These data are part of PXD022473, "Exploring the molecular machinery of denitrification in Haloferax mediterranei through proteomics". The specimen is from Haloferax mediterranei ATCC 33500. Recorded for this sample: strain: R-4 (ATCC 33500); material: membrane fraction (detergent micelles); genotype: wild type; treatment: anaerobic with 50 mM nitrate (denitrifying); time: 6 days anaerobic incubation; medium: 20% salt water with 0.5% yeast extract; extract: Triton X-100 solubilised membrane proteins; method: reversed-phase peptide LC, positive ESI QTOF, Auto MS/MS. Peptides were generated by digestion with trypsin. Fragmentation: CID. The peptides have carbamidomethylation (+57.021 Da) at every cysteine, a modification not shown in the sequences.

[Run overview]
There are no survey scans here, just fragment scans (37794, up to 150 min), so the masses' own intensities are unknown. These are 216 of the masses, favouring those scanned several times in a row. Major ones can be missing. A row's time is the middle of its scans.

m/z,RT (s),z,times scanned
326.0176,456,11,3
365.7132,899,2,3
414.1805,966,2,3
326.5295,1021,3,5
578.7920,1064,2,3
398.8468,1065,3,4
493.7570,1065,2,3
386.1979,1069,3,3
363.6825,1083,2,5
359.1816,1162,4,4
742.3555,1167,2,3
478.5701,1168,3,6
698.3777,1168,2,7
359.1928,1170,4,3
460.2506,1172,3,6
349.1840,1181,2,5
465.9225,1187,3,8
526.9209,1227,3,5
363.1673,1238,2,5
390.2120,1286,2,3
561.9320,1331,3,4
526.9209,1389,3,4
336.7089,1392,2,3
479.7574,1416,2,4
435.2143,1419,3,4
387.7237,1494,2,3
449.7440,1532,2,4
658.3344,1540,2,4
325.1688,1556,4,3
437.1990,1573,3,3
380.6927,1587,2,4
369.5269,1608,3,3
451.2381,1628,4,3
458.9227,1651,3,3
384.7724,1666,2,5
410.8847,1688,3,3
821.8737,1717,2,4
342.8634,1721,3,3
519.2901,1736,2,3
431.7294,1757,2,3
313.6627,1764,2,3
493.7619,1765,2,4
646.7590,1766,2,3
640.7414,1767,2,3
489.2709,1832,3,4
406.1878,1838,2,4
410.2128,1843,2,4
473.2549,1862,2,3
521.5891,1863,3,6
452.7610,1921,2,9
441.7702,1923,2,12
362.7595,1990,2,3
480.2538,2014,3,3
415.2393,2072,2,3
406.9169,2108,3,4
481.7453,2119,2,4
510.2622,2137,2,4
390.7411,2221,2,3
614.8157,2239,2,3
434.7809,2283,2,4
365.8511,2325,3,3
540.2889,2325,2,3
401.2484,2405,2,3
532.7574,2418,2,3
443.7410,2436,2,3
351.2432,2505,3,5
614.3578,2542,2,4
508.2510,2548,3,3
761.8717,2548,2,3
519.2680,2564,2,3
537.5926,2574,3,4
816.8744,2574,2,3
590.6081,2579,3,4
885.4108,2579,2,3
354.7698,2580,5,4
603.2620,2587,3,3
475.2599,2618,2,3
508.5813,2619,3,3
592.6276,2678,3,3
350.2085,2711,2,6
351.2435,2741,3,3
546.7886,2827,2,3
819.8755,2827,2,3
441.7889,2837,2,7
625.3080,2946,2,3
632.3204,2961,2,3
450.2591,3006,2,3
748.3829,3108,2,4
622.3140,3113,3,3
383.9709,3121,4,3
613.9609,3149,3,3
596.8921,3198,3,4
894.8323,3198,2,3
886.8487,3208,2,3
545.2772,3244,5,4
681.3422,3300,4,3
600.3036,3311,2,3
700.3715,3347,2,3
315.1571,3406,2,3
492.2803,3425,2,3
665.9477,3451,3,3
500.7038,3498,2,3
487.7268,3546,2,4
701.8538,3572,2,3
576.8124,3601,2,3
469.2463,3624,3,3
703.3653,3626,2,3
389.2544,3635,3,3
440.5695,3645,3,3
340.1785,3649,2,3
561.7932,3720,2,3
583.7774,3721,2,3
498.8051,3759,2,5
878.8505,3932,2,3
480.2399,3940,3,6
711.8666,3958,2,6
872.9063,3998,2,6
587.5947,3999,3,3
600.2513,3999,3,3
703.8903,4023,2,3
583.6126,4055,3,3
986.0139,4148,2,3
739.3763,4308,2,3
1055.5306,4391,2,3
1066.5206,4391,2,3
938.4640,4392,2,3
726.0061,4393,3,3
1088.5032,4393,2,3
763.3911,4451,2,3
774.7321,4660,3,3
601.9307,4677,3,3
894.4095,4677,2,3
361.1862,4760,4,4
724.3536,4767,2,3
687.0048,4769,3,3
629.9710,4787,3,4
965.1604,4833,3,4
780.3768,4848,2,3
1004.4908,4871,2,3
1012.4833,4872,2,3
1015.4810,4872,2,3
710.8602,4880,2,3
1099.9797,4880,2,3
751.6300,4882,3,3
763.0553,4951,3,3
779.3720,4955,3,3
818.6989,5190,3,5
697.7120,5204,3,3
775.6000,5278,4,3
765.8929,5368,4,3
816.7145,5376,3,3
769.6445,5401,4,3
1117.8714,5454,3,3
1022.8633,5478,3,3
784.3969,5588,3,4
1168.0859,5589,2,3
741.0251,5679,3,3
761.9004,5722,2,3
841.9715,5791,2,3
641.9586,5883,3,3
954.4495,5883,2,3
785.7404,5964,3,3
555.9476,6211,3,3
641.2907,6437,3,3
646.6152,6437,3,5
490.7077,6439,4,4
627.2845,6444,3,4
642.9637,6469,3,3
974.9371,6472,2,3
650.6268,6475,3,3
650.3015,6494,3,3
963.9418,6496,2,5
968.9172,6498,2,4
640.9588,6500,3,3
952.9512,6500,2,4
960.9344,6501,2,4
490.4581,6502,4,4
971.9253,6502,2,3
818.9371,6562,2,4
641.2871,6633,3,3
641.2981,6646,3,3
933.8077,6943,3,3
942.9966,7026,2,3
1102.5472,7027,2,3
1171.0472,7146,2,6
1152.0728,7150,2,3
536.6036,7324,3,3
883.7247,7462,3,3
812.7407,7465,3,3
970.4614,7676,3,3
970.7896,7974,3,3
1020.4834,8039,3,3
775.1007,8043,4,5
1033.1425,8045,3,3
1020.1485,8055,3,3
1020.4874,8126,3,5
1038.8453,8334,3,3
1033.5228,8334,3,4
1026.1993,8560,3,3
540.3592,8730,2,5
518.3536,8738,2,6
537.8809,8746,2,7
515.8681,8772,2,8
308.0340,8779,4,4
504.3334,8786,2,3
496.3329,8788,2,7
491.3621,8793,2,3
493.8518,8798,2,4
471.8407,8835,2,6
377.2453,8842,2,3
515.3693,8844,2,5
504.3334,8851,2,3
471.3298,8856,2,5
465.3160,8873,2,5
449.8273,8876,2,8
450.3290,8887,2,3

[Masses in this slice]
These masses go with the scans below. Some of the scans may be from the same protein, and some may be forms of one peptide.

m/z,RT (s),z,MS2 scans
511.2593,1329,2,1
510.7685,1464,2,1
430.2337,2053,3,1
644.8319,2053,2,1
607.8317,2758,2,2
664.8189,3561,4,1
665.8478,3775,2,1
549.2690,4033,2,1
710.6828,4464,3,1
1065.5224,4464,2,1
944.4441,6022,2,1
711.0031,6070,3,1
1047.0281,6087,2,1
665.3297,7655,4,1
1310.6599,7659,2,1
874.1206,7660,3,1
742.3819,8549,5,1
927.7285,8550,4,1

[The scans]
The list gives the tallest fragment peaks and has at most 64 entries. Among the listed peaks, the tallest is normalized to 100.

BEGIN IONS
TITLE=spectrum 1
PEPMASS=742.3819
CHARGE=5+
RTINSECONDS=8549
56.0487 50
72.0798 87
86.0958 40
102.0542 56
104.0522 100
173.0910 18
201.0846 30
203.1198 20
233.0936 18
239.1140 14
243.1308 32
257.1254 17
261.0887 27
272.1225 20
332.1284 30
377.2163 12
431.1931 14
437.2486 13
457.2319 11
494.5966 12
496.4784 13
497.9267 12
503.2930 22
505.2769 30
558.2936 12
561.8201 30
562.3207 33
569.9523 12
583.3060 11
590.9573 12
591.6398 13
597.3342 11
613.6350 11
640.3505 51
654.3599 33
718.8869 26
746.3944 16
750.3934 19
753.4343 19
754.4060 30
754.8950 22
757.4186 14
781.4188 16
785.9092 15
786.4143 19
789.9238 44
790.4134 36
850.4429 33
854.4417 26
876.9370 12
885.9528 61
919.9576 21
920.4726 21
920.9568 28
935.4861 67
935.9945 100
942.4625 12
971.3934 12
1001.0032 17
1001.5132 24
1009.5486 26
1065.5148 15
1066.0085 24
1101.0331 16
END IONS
Peak assignments: 503.2930 [y4], 640.3505 [y5], 753.4343 [y6], 377.2163 [y6 2+], 1009.5486 [y9], 505.2769 [y9 2+], 561.8201 [y10 2+], 597.3342 [y11 2+], 654.3599 [y12 2+], 718.8869 [y13 2+], 754.4060 [y14 2+], 789.9238 [y15 2+], 854.4417 [y16 2+], 919.9576 [y17 2+], 613.6350 [y17 3+], 243.1308 [b2], 457.2319 [b4], 750.3934 [b14 2+], 785.9092 [b15 2+], 850.4429 [b16 2+], 885.9528 [b17 2+], 935.4861 [b18 2+], 1001.0032 [b19 2+], 1065.5148 [b20 2+], 1101.0331 [b21 2+], 781.4188 [y15-NH3 2+], 876.9370 [b17-H2O 2+], 173.0910 [AT internal], 201.0846 [AE internal], 233.0936 [ME-CO internal], 239.1140 [HT internal], 257.1254 [GQA internal], 261.0887 [ME internal], 272.1225 [AEA internal], 332.1284 [MEA internal], 431.1931 [EAVM internal], 583.3060 [PTLAEA internal], 72.0798 [V immonium], 86.0958 [L/I immonium], 102.0542 [E immonium], 104.0522 [M immonium], 562.3207 [y10 2+ isotope], 786.4143 [b15 2+ isotope], 935.9945 [b18 2+ isotope], 1001.5132 [b19 2+ isotope], 1066.0085 [b20 2+ isotope]
Match: LEDVAATIHTHPTLAEAVMEAAENALGQAIHTLNR
Match probability: 99%
Protein: Dihydrolipoyl dehydrogenase (pdhD, I3R8Q9)

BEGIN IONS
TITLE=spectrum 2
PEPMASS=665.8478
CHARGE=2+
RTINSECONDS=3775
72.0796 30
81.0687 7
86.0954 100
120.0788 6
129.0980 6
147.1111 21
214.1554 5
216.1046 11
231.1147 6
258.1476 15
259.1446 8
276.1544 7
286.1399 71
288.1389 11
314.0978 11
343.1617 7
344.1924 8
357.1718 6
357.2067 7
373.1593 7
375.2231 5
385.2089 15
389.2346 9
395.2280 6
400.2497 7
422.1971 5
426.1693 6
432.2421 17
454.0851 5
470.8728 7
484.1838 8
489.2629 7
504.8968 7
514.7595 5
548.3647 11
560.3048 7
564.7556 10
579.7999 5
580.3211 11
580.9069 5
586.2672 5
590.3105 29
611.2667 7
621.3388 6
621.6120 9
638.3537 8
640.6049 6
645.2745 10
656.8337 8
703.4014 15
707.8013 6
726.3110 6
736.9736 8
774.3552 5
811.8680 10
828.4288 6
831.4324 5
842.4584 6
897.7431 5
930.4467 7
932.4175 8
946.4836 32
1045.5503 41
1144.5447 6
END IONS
Peak assignments: 147.1111 [y1], 276.1544 [y2], 375.2231 [y3], 432.2421 [y4], 489.2629 [y5], 590.3105 [y6], 703.4014 [y7], 946.4836 [y9], 1045.5503 [y10], 286.1399 [b3], 385.2089 [b4], 357.2067 [y3-H2O], 514.7595 [y10-NH3 2+], 611.2667 [b6-NH3], 258.1476 [a3], 656.8337 [precursor-H2O 2+], 343.1617 [VDQ internal], 72.0796 [V immonium], 86.0954 [L/I immonium]
Match: DGIVDQLTGGVEK
Match probability: 99%
Protein: Dihydrolipoyl dehydrogenase (pdhD, I3R8Q9)

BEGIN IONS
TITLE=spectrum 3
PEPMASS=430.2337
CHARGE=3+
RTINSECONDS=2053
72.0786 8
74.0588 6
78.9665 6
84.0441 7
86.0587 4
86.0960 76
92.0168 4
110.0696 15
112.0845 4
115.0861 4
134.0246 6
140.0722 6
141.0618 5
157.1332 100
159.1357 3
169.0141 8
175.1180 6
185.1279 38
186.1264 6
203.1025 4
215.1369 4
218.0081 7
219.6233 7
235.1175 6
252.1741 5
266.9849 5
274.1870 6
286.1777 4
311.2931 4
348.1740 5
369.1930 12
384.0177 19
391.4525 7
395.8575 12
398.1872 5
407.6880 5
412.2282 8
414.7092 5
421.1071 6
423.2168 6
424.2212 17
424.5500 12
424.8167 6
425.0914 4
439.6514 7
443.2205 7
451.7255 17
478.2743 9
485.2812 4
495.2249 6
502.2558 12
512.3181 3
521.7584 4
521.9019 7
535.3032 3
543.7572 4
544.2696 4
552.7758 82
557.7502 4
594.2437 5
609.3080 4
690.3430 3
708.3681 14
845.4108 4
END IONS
Peak assignments: 175.1180 [y1], 274.1870 [y2], 478.2743 [y4], 708.3681 [y6], 845.4108 [y7], 423.2168 [y7 2+], 451.7255 [y8 2+], 502.2558 [y9 2+], 552.7758 [y10 2+], 609.3080 [y11 2+], 185.1279 [b2], 286.1777 [b3], 414.7092 [y7-NH3 2+], 443.2205 [y8-NH3 2+], 544.2696 [y10-NH3 2+], 157.1332 [a2], 424.2212 [precursor-H2O 3+], 424.5500 [precursor-NH3 3+], 203.1025 [TT internal], 215.1369 [LT internal], 72.0786 [V immonium], 74.0588 [T immonium], 84.0441 [E-H2O immonium], 86.0960 [L/I immonium], 110.0696 [H immonium]
Match: ALTTGHTEGFVR
Match probability: 90%
Protein: Dihydrolipoyl dehydrogenase (pdhD, I3R8Q9)

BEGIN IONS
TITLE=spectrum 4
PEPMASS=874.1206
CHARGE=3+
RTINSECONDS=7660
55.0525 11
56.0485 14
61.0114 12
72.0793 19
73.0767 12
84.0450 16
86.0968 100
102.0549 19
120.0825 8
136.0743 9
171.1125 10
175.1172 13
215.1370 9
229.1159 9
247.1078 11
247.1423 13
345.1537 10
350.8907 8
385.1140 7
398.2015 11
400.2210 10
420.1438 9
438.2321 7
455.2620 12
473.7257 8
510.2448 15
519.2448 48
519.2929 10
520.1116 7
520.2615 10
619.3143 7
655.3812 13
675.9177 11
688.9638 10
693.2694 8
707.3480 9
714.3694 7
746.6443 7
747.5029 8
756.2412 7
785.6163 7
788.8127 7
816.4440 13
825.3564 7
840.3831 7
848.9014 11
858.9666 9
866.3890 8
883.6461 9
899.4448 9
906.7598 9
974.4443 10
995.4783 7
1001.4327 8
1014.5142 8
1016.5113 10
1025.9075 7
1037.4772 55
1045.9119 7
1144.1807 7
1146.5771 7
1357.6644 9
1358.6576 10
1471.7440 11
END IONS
Peak assignments: 175.1172 [y1], 1037.4772 [y9], 519.2448 [y9 2+], 171.1125 [b2], 455.2620 [b5], 655.3812 [b7], 1014.5142 [b10], 1357.6644 [b13], 510.2448 [y9-H2O 2+], 438.2321 [b5-NH3], 693.2694 [PTYESD internal], 72.0793 [V immonium], 84.0450 [E-H2O immonium], 86.0968 [L/I immonium], 102.0549 [E immonium], 136.0743 [Y immonium], 1358.6576 [b13 isotope]
Match: LGANVTVVEMLDDILPTYESDVAR
Match probability: 90%
Protein: Dihydrolipoyl dehydrogenase (pdhD, I3R8Q9)

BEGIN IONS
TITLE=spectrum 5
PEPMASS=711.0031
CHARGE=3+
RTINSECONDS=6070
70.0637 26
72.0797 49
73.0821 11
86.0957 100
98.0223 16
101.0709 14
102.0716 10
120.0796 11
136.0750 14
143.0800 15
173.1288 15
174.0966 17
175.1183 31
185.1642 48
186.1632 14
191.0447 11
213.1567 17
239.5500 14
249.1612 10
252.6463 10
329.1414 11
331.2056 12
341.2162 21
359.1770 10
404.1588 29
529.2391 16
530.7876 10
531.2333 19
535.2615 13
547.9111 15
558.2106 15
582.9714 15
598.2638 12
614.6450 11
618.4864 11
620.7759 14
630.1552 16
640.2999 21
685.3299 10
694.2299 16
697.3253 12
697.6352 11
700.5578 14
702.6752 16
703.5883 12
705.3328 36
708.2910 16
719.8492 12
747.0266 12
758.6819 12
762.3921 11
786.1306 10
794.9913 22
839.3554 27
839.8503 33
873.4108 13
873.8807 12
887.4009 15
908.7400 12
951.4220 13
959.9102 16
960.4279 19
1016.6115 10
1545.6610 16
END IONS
Peak assignments: 175.1183 [y1], 535.2615 [y4], 762.3921 [y6], 839.3554 [y14 2+], 959.9102 [y16 2+], 213.1567 [b2], 341.2162 [b3], 873.4108 [y7-H2O], 951.4220 [y16-NH3 2+], 185.1642 [a2], 705.3328 [precursor-NH3 3+], 70.0637 [P immonium], 72.0797 [V immonium], 86.0957 [L/I immonium], 101.0709 [Q immonium], 120.0796 [F immonium], 839.8503 [y14 2+ isotope]
Match: VIQIPGFDFANEQVWSSR plus a calcium ion in place of two protons (+37.947 Da), site not determined
Match probability: 40%
Protein: Dihydrolipoyl dehydrogenase (pdhD, I3R8Q9), if the peptide is right

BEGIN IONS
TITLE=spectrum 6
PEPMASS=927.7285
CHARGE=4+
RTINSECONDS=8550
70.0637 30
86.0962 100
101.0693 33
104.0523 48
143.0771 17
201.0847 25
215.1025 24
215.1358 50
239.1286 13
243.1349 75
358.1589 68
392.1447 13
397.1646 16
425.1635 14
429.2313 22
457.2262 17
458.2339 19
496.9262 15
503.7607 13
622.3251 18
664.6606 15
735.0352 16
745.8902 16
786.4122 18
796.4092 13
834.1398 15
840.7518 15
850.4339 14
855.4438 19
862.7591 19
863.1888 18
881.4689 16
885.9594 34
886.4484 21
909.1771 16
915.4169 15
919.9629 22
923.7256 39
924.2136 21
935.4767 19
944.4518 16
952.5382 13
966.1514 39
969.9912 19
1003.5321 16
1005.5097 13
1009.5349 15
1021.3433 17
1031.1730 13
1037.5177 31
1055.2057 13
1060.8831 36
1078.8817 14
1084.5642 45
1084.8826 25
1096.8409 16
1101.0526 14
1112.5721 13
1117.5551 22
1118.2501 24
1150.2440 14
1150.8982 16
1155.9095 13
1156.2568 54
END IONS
Same neutral mass as scan 1, at another charge and at about the same time. The peaks in common include scan 1's b2, b4, b16 2+, b17 2+, b18 2+, b21 2+, y9 and y17 2+.
Peak assignments: 952.5382 [y8], 1009.5349 [y9], 919.9629 [y17 2+], 840.7518 [y24 3+], 886.4484 [y25 3+], 1003.5321 [y28 3+], 1060.8831 [y30 3+], 1084.5642 [y31 3+], 1155.9095 [y33 3+], 243.1349 [b2], 358.1589 [b3], 457.2262 [b4], 429.2313 [b12 3+], 850.4339 [b16 2+], 885.9594 [b17 2+], 935.4767 [b18 2+], 1101.0526 [b21 2+], 862.7591 [b25 3+], 745.8902 [y14-NH3 2+], 215.1358 [a2], 215.1025 [DV internal], 70.0637 [P immonium], 86.0962 [L/I immonium], 104.0523 [M immonium]
Match: LEDVAATIHTHPTLAEAVMEAAENALGQAIHTLNR
Match probability: 90%
Protein: Dihydrolipoyl dehydrogenase (pdhD, I3R8Q9)

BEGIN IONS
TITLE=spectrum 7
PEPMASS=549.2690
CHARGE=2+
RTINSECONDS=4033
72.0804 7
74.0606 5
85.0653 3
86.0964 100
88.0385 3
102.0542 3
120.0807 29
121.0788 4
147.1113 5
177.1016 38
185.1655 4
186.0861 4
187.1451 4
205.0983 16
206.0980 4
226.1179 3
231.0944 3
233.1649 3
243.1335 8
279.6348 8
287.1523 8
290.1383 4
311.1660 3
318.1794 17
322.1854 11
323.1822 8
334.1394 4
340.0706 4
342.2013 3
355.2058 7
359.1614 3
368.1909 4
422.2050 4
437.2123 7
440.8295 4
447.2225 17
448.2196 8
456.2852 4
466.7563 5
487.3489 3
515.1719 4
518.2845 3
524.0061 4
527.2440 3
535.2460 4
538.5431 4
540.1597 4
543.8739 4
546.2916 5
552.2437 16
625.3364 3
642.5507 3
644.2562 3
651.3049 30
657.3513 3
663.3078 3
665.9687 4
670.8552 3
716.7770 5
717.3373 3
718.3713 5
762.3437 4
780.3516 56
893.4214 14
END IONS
Peak assignments: 322.1854 [y2], 437.2123 [y3], 552.2437 [y4], 651.3049 [y5], 780.3516 [y6], 893.4214 [y7], 205.0983 [b2], 318.1794 [b3], 447.2225 [b4], 546.2916 [b5], 762.3437 [y6-H2O], 177.1016 [a2], 243.1335 [IE internal], 342.2013 [IEV internal], 72.0804 [V immonium], 86.0964 [L/I immonium], 88.0385 [D immonium], 102.0542 [E immonium], 120.0807 [F immonium]
Match: GFIEVDDFR
Match probability: 99%
Protein: Dihydrolipoyl dehydrogenase (pdhD, I3R8Q9)

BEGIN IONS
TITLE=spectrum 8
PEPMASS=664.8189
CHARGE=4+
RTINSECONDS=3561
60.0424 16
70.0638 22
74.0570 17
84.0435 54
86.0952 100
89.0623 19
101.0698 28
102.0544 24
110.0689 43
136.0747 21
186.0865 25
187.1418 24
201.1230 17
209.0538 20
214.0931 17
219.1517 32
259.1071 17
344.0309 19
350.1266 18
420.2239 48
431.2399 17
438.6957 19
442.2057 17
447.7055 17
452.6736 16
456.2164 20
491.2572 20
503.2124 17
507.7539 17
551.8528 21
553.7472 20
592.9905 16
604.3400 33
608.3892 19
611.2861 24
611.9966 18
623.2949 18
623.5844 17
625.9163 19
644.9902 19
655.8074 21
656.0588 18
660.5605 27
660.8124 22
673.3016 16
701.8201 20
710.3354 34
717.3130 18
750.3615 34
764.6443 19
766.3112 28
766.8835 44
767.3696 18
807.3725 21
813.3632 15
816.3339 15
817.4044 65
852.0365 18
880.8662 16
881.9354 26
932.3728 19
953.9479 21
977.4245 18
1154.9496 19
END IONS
Peak assignments: 420.2239 [y4], 491.2572 [y5], 604.3400 [y6], 507.7539 [y9 2+], 710.3354 [y12 2+], 766.8835 [y13 2+], 817.4044 [y14 2+], 881.9354 [y15 2+], 953.9479 [y17 2+], 750.3615 [b8], 807.3725 [b9], 447.7055 [b10 2+], 701.8201 [y12-NH3 2+], 438.6957 [b10-H2O 2+], 553.7472 [b12-H2O 2+], 813.3632 [b16-NH3 2+], 660.5605 [precursor-NH3 4+], 186.0865 [GQ internal], 84.0435 [E-H2O immonium], 86.0952 [L/I immonium], 101.0698 [Q immonium], 102.0544 [E immonium], 110.0689 [H immonium], 660.8124 [precursor-NH3 4+ isotope]
Match: IAHGGEGQGSETIEFEHCIIATGSR
Match probability: 90%
Protein: Dihydrolipoyl dehydrogenase (pdhD, I3R8Q9)

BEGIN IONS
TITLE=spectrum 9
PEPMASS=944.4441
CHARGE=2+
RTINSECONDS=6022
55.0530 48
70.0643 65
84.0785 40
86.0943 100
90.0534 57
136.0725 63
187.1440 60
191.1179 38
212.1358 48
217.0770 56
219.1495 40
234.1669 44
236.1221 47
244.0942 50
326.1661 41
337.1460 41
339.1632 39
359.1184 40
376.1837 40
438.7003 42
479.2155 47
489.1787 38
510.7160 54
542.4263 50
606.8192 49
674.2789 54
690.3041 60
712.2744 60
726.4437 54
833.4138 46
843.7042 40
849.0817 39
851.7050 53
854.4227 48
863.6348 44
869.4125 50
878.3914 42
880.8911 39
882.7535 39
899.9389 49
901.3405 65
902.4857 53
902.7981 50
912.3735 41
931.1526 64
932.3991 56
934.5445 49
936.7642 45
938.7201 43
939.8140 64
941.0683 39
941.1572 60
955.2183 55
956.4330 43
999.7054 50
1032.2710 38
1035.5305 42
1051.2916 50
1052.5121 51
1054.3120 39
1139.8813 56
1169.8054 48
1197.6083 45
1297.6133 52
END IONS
Peak assignments: 833.4138 [y7], 1297.6133 [y11], 376.1837 [b3], 219.1495 [a2], 86.0943 [L/I immonium]
Match: FVENTSVMFDEMIGLR
Match probability: 40%
Protein: DNA-directed RNA polymerase subunit Rpo3 (rpoD, I3R8A6), if the peptide is right

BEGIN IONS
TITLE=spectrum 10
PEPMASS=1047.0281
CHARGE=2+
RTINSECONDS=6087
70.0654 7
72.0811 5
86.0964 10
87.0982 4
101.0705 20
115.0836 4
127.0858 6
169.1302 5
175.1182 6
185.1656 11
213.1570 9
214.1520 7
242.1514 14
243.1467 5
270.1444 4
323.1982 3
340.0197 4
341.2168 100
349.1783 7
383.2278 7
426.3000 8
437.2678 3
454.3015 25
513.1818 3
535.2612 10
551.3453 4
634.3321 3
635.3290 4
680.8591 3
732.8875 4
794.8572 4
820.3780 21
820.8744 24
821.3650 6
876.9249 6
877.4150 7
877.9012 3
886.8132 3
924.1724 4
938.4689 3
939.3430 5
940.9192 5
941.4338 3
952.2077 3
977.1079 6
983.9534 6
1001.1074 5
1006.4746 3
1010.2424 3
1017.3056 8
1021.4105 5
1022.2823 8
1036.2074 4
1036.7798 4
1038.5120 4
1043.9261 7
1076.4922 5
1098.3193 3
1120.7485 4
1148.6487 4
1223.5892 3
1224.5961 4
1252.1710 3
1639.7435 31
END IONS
Peak assignments: 175.1182 [y1], 349.1783 [y3], 535.2612 [y4], 634.3321 [y5], 1076.4922 [y9], 1223.5892 [y10], 1639.7435 [y14], 820.3780 [y14 2+], 876.9249 [y15 2+], 213.1570 [b2], 341.2168 [b3], 454.3015 [b4], 551.3453 [b5], 437.2678 [b4-NH3], 185.1656 [a2], 1038.5120 [precursor-NH3 2+], 214.1520 [IQ-CO internal], 242.1514 [IQ internal], 70.0654 [P immonium], 72.0811 [V immonium], 86.0964 [L/I immonium], 101.0705 [Q immonium], 820.8744 [y14 2+ isotope], 1224.5961 [y10 isotope]
Match: VIQIPGFDFANEQVWSSR
Match probability: 99%
Protein: Dihydrolipoyl dehydrogenase (pdhD, I3R8Q9)

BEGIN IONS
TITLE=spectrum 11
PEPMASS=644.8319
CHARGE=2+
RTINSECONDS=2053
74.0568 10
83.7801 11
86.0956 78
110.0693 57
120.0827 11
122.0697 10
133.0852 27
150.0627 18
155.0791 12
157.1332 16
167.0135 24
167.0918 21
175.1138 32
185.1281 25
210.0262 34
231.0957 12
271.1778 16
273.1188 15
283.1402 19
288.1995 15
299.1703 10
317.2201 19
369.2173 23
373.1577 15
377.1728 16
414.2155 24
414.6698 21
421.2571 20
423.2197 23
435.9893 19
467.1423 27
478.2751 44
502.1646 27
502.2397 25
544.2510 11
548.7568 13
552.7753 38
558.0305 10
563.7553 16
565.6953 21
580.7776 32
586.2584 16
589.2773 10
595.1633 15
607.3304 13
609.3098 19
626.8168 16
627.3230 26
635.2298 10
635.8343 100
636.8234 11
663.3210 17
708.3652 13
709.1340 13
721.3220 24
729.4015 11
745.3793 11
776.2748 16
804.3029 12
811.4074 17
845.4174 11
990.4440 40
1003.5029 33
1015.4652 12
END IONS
Same neutral mass as scan 3, in a different charge state and at about the same time. Recurring here: that scan's b2, y4, y6, y7, y7 2+, y10 2+ and y11 2+.
Peak assignments: 421.2571 [y3], 478.2751 [y4], 607.3304 [y5], 708.3652 [y6], 845.4174 [y7], 423.2197 [y7 2+], 1003.5029 [y9], 552.7753 [y10 2+], 609.3098 [y11 2+], 185.1281 [b2], 811.4074 [b8], 1015.4652 [b10], 414.2155 [y7-H2O 2+], 369.2173 [b4-H2O], 157.1332 [a2], 635.8343 [precursor-H2O 2+], 231.0957 [TE internal], 86.0956 [L/I immonium], 110.0693 [H immonium], 120.0827 [F immonium]
Match: ALTTGHTEGFVR
Match probability: 90%
Protein: Dihydrolipoyl dehydrogenase (pdhD, I3R8Q9)

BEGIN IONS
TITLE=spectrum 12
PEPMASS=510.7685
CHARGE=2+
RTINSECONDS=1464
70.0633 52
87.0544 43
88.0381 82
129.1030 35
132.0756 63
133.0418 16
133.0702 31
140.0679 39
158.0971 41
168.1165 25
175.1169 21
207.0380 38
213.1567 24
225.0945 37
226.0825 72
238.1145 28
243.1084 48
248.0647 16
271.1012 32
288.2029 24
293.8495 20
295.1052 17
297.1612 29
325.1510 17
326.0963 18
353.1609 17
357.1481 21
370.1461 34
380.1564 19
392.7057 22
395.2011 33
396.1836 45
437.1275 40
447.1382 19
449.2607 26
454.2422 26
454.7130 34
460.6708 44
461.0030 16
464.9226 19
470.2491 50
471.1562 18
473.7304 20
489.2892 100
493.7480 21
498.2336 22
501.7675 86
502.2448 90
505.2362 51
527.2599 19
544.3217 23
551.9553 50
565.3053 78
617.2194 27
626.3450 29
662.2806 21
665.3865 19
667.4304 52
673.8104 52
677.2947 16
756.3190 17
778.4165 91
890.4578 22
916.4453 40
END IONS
Peak assignments: 175.1169 [y1], 395.2011 [y3], 565.3053 [y5], 778.4165 [y8], 243.1084 [b2], 357.1481 [b4], 527.2599 [b6], 225.0945 [b2-H2O], 226.0825 [b2-NH3], 87.0544 [a1], 502.2448 [precursor-NH3 2+]
Match: NQGGVAVGYR
Match probability: 99%
Protein: DNA-directed RNA polymerase subunit Rpo3 (rpoD, I3R8A6)

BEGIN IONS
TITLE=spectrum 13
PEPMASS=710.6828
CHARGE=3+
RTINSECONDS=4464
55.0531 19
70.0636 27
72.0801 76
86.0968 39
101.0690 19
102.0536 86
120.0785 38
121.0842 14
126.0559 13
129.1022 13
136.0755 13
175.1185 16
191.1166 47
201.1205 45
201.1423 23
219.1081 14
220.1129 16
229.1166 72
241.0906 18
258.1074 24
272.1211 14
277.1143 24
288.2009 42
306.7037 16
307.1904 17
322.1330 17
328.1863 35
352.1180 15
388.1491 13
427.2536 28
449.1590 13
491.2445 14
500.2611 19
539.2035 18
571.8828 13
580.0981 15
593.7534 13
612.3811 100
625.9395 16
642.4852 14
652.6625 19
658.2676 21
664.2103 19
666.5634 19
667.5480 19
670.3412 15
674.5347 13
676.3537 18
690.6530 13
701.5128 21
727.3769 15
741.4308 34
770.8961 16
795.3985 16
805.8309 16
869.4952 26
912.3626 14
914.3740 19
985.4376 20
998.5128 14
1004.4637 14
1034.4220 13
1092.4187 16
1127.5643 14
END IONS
Peak assignments: 175.1185 [y1], 288.2009 [y2], 612.3811 [y5], 741.4308 [y6], 869.4952 [y7], 998.5128 [y8], 1127.5643 [y9], 229.1166 [b2], 328.1863 [b3], 427.2536 [b4], 670.3412 [b7], 491.2445 [y8-NH3 2+], 201.1205 [a2], 258.1074 [EQ internal], 272.1211 [VGD internal], 70.0636 [P immonium], 72.0801 [V immonium], 86.0968 [L/I immonium], 102.0536 [E immonium], 120.0785 [F immonium]
Match: VEVVGDAGEFEEQEPNILR
Match probability: 99%
Protein: DNA-directed RNA polymerase subunit Rpo3 (rpoD, I3R8A6)

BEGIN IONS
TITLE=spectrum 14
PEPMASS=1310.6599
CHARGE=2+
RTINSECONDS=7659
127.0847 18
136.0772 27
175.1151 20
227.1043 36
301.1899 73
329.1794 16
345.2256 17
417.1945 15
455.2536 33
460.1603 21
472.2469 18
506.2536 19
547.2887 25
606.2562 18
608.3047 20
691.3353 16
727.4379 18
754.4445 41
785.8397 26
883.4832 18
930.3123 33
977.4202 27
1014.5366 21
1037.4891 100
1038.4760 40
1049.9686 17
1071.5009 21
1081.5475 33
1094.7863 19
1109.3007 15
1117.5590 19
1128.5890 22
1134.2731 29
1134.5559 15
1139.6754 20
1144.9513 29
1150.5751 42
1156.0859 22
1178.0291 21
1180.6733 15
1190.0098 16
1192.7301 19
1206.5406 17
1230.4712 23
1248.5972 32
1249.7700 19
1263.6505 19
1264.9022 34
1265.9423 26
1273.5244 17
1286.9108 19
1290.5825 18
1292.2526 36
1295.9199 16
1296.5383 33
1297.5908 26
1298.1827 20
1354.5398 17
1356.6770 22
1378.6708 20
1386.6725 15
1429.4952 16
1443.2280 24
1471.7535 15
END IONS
Same neutral mass as scan 4, in a different charge state and at about the same time. The peaks in common include scan 4's b5, b10 and y9.
Peak assignments: 345.2256 [y3], 547.2887 [y5], 1037.4891 [y9], 1150.5751 [y10], 1263.6505 [y11], 1378.6708 [y12], 455.2536 [b5], 754.4445 [b8], 883.4832 [b9], 1014.5366 [b10], 136.0772 [Y immonium]
Match: LGANVTVVEMLDDILPTYESDVAR
Match probability: 90%
Protein: Dihydrolipoyl dehydrogenase (pdhD, I3R8Q9)

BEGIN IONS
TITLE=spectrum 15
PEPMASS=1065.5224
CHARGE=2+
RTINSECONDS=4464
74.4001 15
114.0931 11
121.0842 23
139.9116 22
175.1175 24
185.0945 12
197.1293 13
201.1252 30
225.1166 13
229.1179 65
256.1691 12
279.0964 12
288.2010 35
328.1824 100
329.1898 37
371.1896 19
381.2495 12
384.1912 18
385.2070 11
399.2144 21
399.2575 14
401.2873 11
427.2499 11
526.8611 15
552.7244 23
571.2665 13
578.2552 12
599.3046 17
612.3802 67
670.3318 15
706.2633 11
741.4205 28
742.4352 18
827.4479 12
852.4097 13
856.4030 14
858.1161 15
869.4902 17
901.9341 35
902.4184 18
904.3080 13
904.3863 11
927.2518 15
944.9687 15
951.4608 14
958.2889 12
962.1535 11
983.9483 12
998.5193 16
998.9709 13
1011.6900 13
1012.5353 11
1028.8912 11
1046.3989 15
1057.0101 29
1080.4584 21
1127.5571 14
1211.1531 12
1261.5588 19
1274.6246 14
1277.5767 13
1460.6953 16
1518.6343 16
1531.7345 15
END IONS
The same neutral mass as scan 13, at another charge and at about the same time. Shared peaks include scan 13's b7, y1, y2, y5, y6, y7, y8 and y9.
Peak assignments: 175.1175 [y1], 288.2010 [y2], 401.2873 [y3], 612.3802 [y5], 741.4205 [y6], 869.4902 [y7], 998.5193 [y8], 1127.5571 [y9], 1274.6246 [y10], 1460.6953 [y12], 1531.7345 [y13], 852.4097 [y15 2+], 901.9341 [y16 2+], 951.4608 [y17 2+], 229.1179 [b2], 328.1824 [b3], 427.2499 [b4], 599.3046 [b6], 670.3318 [b7], 856.4030 [b9], 1261.5588 [b12], 1518.6343 [b14], 201.1252 [a2], 399.2575 [a4], 1057.0101 [precursor-NH3 2+], 371.1896 [VVGD internal], 385.2070 [EVVG internal]
Match: VEVVGDAGEFEEQEPNILR
Match probability: 99%
Protein: DNA-directed RNA polymerase subunit Rpo3 (rpoD, I3R8A6)

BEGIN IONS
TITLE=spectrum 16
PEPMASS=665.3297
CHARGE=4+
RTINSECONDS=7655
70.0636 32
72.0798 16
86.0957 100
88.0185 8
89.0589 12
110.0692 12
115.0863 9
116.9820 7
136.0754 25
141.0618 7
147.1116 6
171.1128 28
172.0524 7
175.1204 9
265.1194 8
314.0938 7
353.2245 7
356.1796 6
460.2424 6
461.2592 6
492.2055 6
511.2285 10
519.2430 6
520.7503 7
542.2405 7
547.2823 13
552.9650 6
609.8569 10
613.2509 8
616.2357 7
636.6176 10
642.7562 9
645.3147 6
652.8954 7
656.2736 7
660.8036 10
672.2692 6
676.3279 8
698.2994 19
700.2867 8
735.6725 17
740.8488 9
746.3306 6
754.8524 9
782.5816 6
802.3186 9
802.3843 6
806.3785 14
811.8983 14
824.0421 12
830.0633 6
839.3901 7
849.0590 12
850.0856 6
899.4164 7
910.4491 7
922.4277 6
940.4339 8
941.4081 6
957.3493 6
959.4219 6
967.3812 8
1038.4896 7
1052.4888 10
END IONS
Peak assignments: 175.1204 [y1], 460.2424 [y4], 547.2823 [y5], 676.3279 [y6], 839.3901 [y7], 940.4339 [y8], 519.2430 [y9 2+], 171.1128 [b2], 922.4277 [y8-H2O], 70.0636 [P immonium], 72.0798 [V immonium], 86.0957 [L/I immonium], 136.0754 [Y immonium]
Match: LGANVTVVEMLDDILPTYESDVAR + a calcium ion in place of two protons (+37.947 Da) (site open)
Match probability: 40%
Protein: Dihydrolipoyl dehydrogenase (pdhD, I3R8Q9), if the peptide is right

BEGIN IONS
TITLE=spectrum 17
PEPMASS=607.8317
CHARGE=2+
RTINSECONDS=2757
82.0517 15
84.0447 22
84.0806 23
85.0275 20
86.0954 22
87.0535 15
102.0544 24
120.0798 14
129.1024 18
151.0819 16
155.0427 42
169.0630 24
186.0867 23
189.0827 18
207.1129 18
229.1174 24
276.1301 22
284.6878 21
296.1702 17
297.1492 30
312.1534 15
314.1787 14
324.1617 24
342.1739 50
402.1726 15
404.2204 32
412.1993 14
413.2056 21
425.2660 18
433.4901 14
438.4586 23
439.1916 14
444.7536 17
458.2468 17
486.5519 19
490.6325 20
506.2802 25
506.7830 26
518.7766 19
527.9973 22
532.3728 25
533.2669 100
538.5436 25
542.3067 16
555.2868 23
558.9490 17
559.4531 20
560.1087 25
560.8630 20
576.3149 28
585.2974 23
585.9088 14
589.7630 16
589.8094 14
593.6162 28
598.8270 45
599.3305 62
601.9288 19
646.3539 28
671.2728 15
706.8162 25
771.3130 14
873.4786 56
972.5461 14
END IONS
Peak assignments: 404.2204 [y4], 533.2669 [y5], 646.3539 [y6], 873.4786 [y8], 972.5461 [y9], 186.0867 [b2], 342.1739 [b4], 506.2802 [y10-H2O 2+], 169.0630 [b2-NH3], 324.1617 [b4-H2O], 439.1916 [b5-NH3], 598.8270 [precursor-H2O 2+], 84.0447 [E-H2O immonium], 86.0954 [L/I immonium], 102.0544 [E immonium], 506.7830 [y10-H2O 2+ isotope], 599.3305 [precursor-H2O 2+ isotope]
Match: ANGVNLIEGTAR
Match probability: 99%
Protein: Dihydrolipoyl dehydrogenase (pdhD, I3R8Q9)

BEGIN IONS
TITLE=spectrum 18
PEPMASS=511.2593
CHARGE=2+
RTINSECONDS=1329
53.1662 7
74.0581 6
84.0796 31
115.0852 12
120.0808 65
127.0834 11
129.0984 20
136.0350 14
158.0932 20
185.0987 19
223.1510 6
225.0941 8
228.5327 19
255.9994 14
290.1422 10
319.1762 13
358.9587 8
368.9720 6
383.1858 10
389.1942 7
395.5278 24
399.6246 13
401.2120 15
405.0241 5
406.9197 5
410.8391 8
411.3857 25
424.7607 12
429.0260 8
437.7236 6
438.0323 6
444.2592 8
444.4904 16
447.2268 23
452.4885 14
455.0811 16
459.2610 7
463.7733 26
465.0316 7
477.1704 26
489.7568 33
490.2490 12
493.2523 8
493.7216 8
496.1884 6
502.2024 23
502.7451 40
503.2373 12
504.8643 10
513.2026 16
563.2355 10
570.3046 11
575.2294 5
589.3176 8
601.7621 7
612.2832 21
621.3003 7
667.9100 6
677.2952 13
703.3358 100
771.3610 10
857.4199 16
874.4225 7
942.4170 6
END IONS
Peak assignments: 459.2610 [y4], 703.3358 [y6], 874.4225 [y7], 437.7236 [y7 2+], 319.1762 [b2], 563.2355 [b4], 677.2952 [b5], 158.0932 [y1-NH3], 570.3046 [y5-H2O], 857.4199 [y7-NH3], 502.7451 [precursor-NH3 2+], 120.0808 [F immonium]
Match: FK(carb)DENAVR
Match probability: 90%
Protein: Dihydrolipoyl dehydrogenase (pdhD, I3R8Q9)

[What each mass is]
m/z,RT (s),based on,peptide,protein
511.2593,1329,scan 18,FK(carb)DENAVR,pdhD
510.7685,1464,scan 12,NQGGVAVGYR,rpoD
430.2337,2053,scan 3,ALTTGHTEGFVR,pdhD
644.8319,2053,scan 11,ALTTGHTEGFVR,pdhD
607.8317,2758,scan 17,ANGVNLIEGTAR,pdhD
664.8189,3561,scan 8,IAHGGEGQGSETIEFEHCIIATGSR,pdhD
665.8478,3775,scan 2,DGIVDQLTGGVEK,pdhD
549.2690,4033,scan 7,GFIEVDDFR,pdhD
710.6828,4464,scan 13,VEVVGDAGEFEEQEPNILR,rpoD
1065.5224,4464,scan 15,VEVVGDAGEFEEQEPNILR,rpoD
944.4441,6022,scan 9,FVENTSVMFDEMIGLR (only a guess),"rpoD, if the peptide is right"
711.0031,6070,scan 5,"VIQIPGFDFANEQVWSSR and a calcium ion in place of two protons (+37.947 Da), position not fixed by the fragments (only a guess)","pdhD, if the peptide is right"
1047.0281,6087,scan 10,VIQIPGFDFANEQVWSSR,pdhD
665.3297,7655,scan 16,LGANVTVVEMLDDILPTYESDVAR with a calcium ion in place of two protons (+37.947 Da) (unlocalised) (only a guess),"pdhD, if the peptide is right"
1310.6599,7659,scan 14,LGANVTVVEMLDDILPTYESDVAR,pdhD
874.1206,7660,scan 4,LGANVTVVEMLDDILPTYESDVAR,pdhD
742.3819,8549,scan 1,LEDVAATIHTHPTLAEAVMEAAENALGQAIHTLNR,pdhD
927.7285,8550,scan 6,LEDVAATIHTHPTLAEAVMEAAENALGQAIHTLNR,pdhD

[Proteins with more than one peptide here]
- Scans 1, 2, 3, 4, 6, 7, 8, 10, 11, 14, 17 and 18: 9 peptides of Dihydrolipoyl dehydrogenase (pdhD, I3R8Q9). These scans cover residues 92-104, 108-170, 201-224, 298-306, 393-404 and 441-475 of its 475 residues. Scans 5 and 16 may belong here too.
- Scans 12, 13 and 15: 2 peptides of DNA-directed RNA polymerase subunit Rpo3 (rpoD, I3R8A6). These scans cover residues 143-152 and 157-175 of its 260 residues. Scan 9 may belong here too.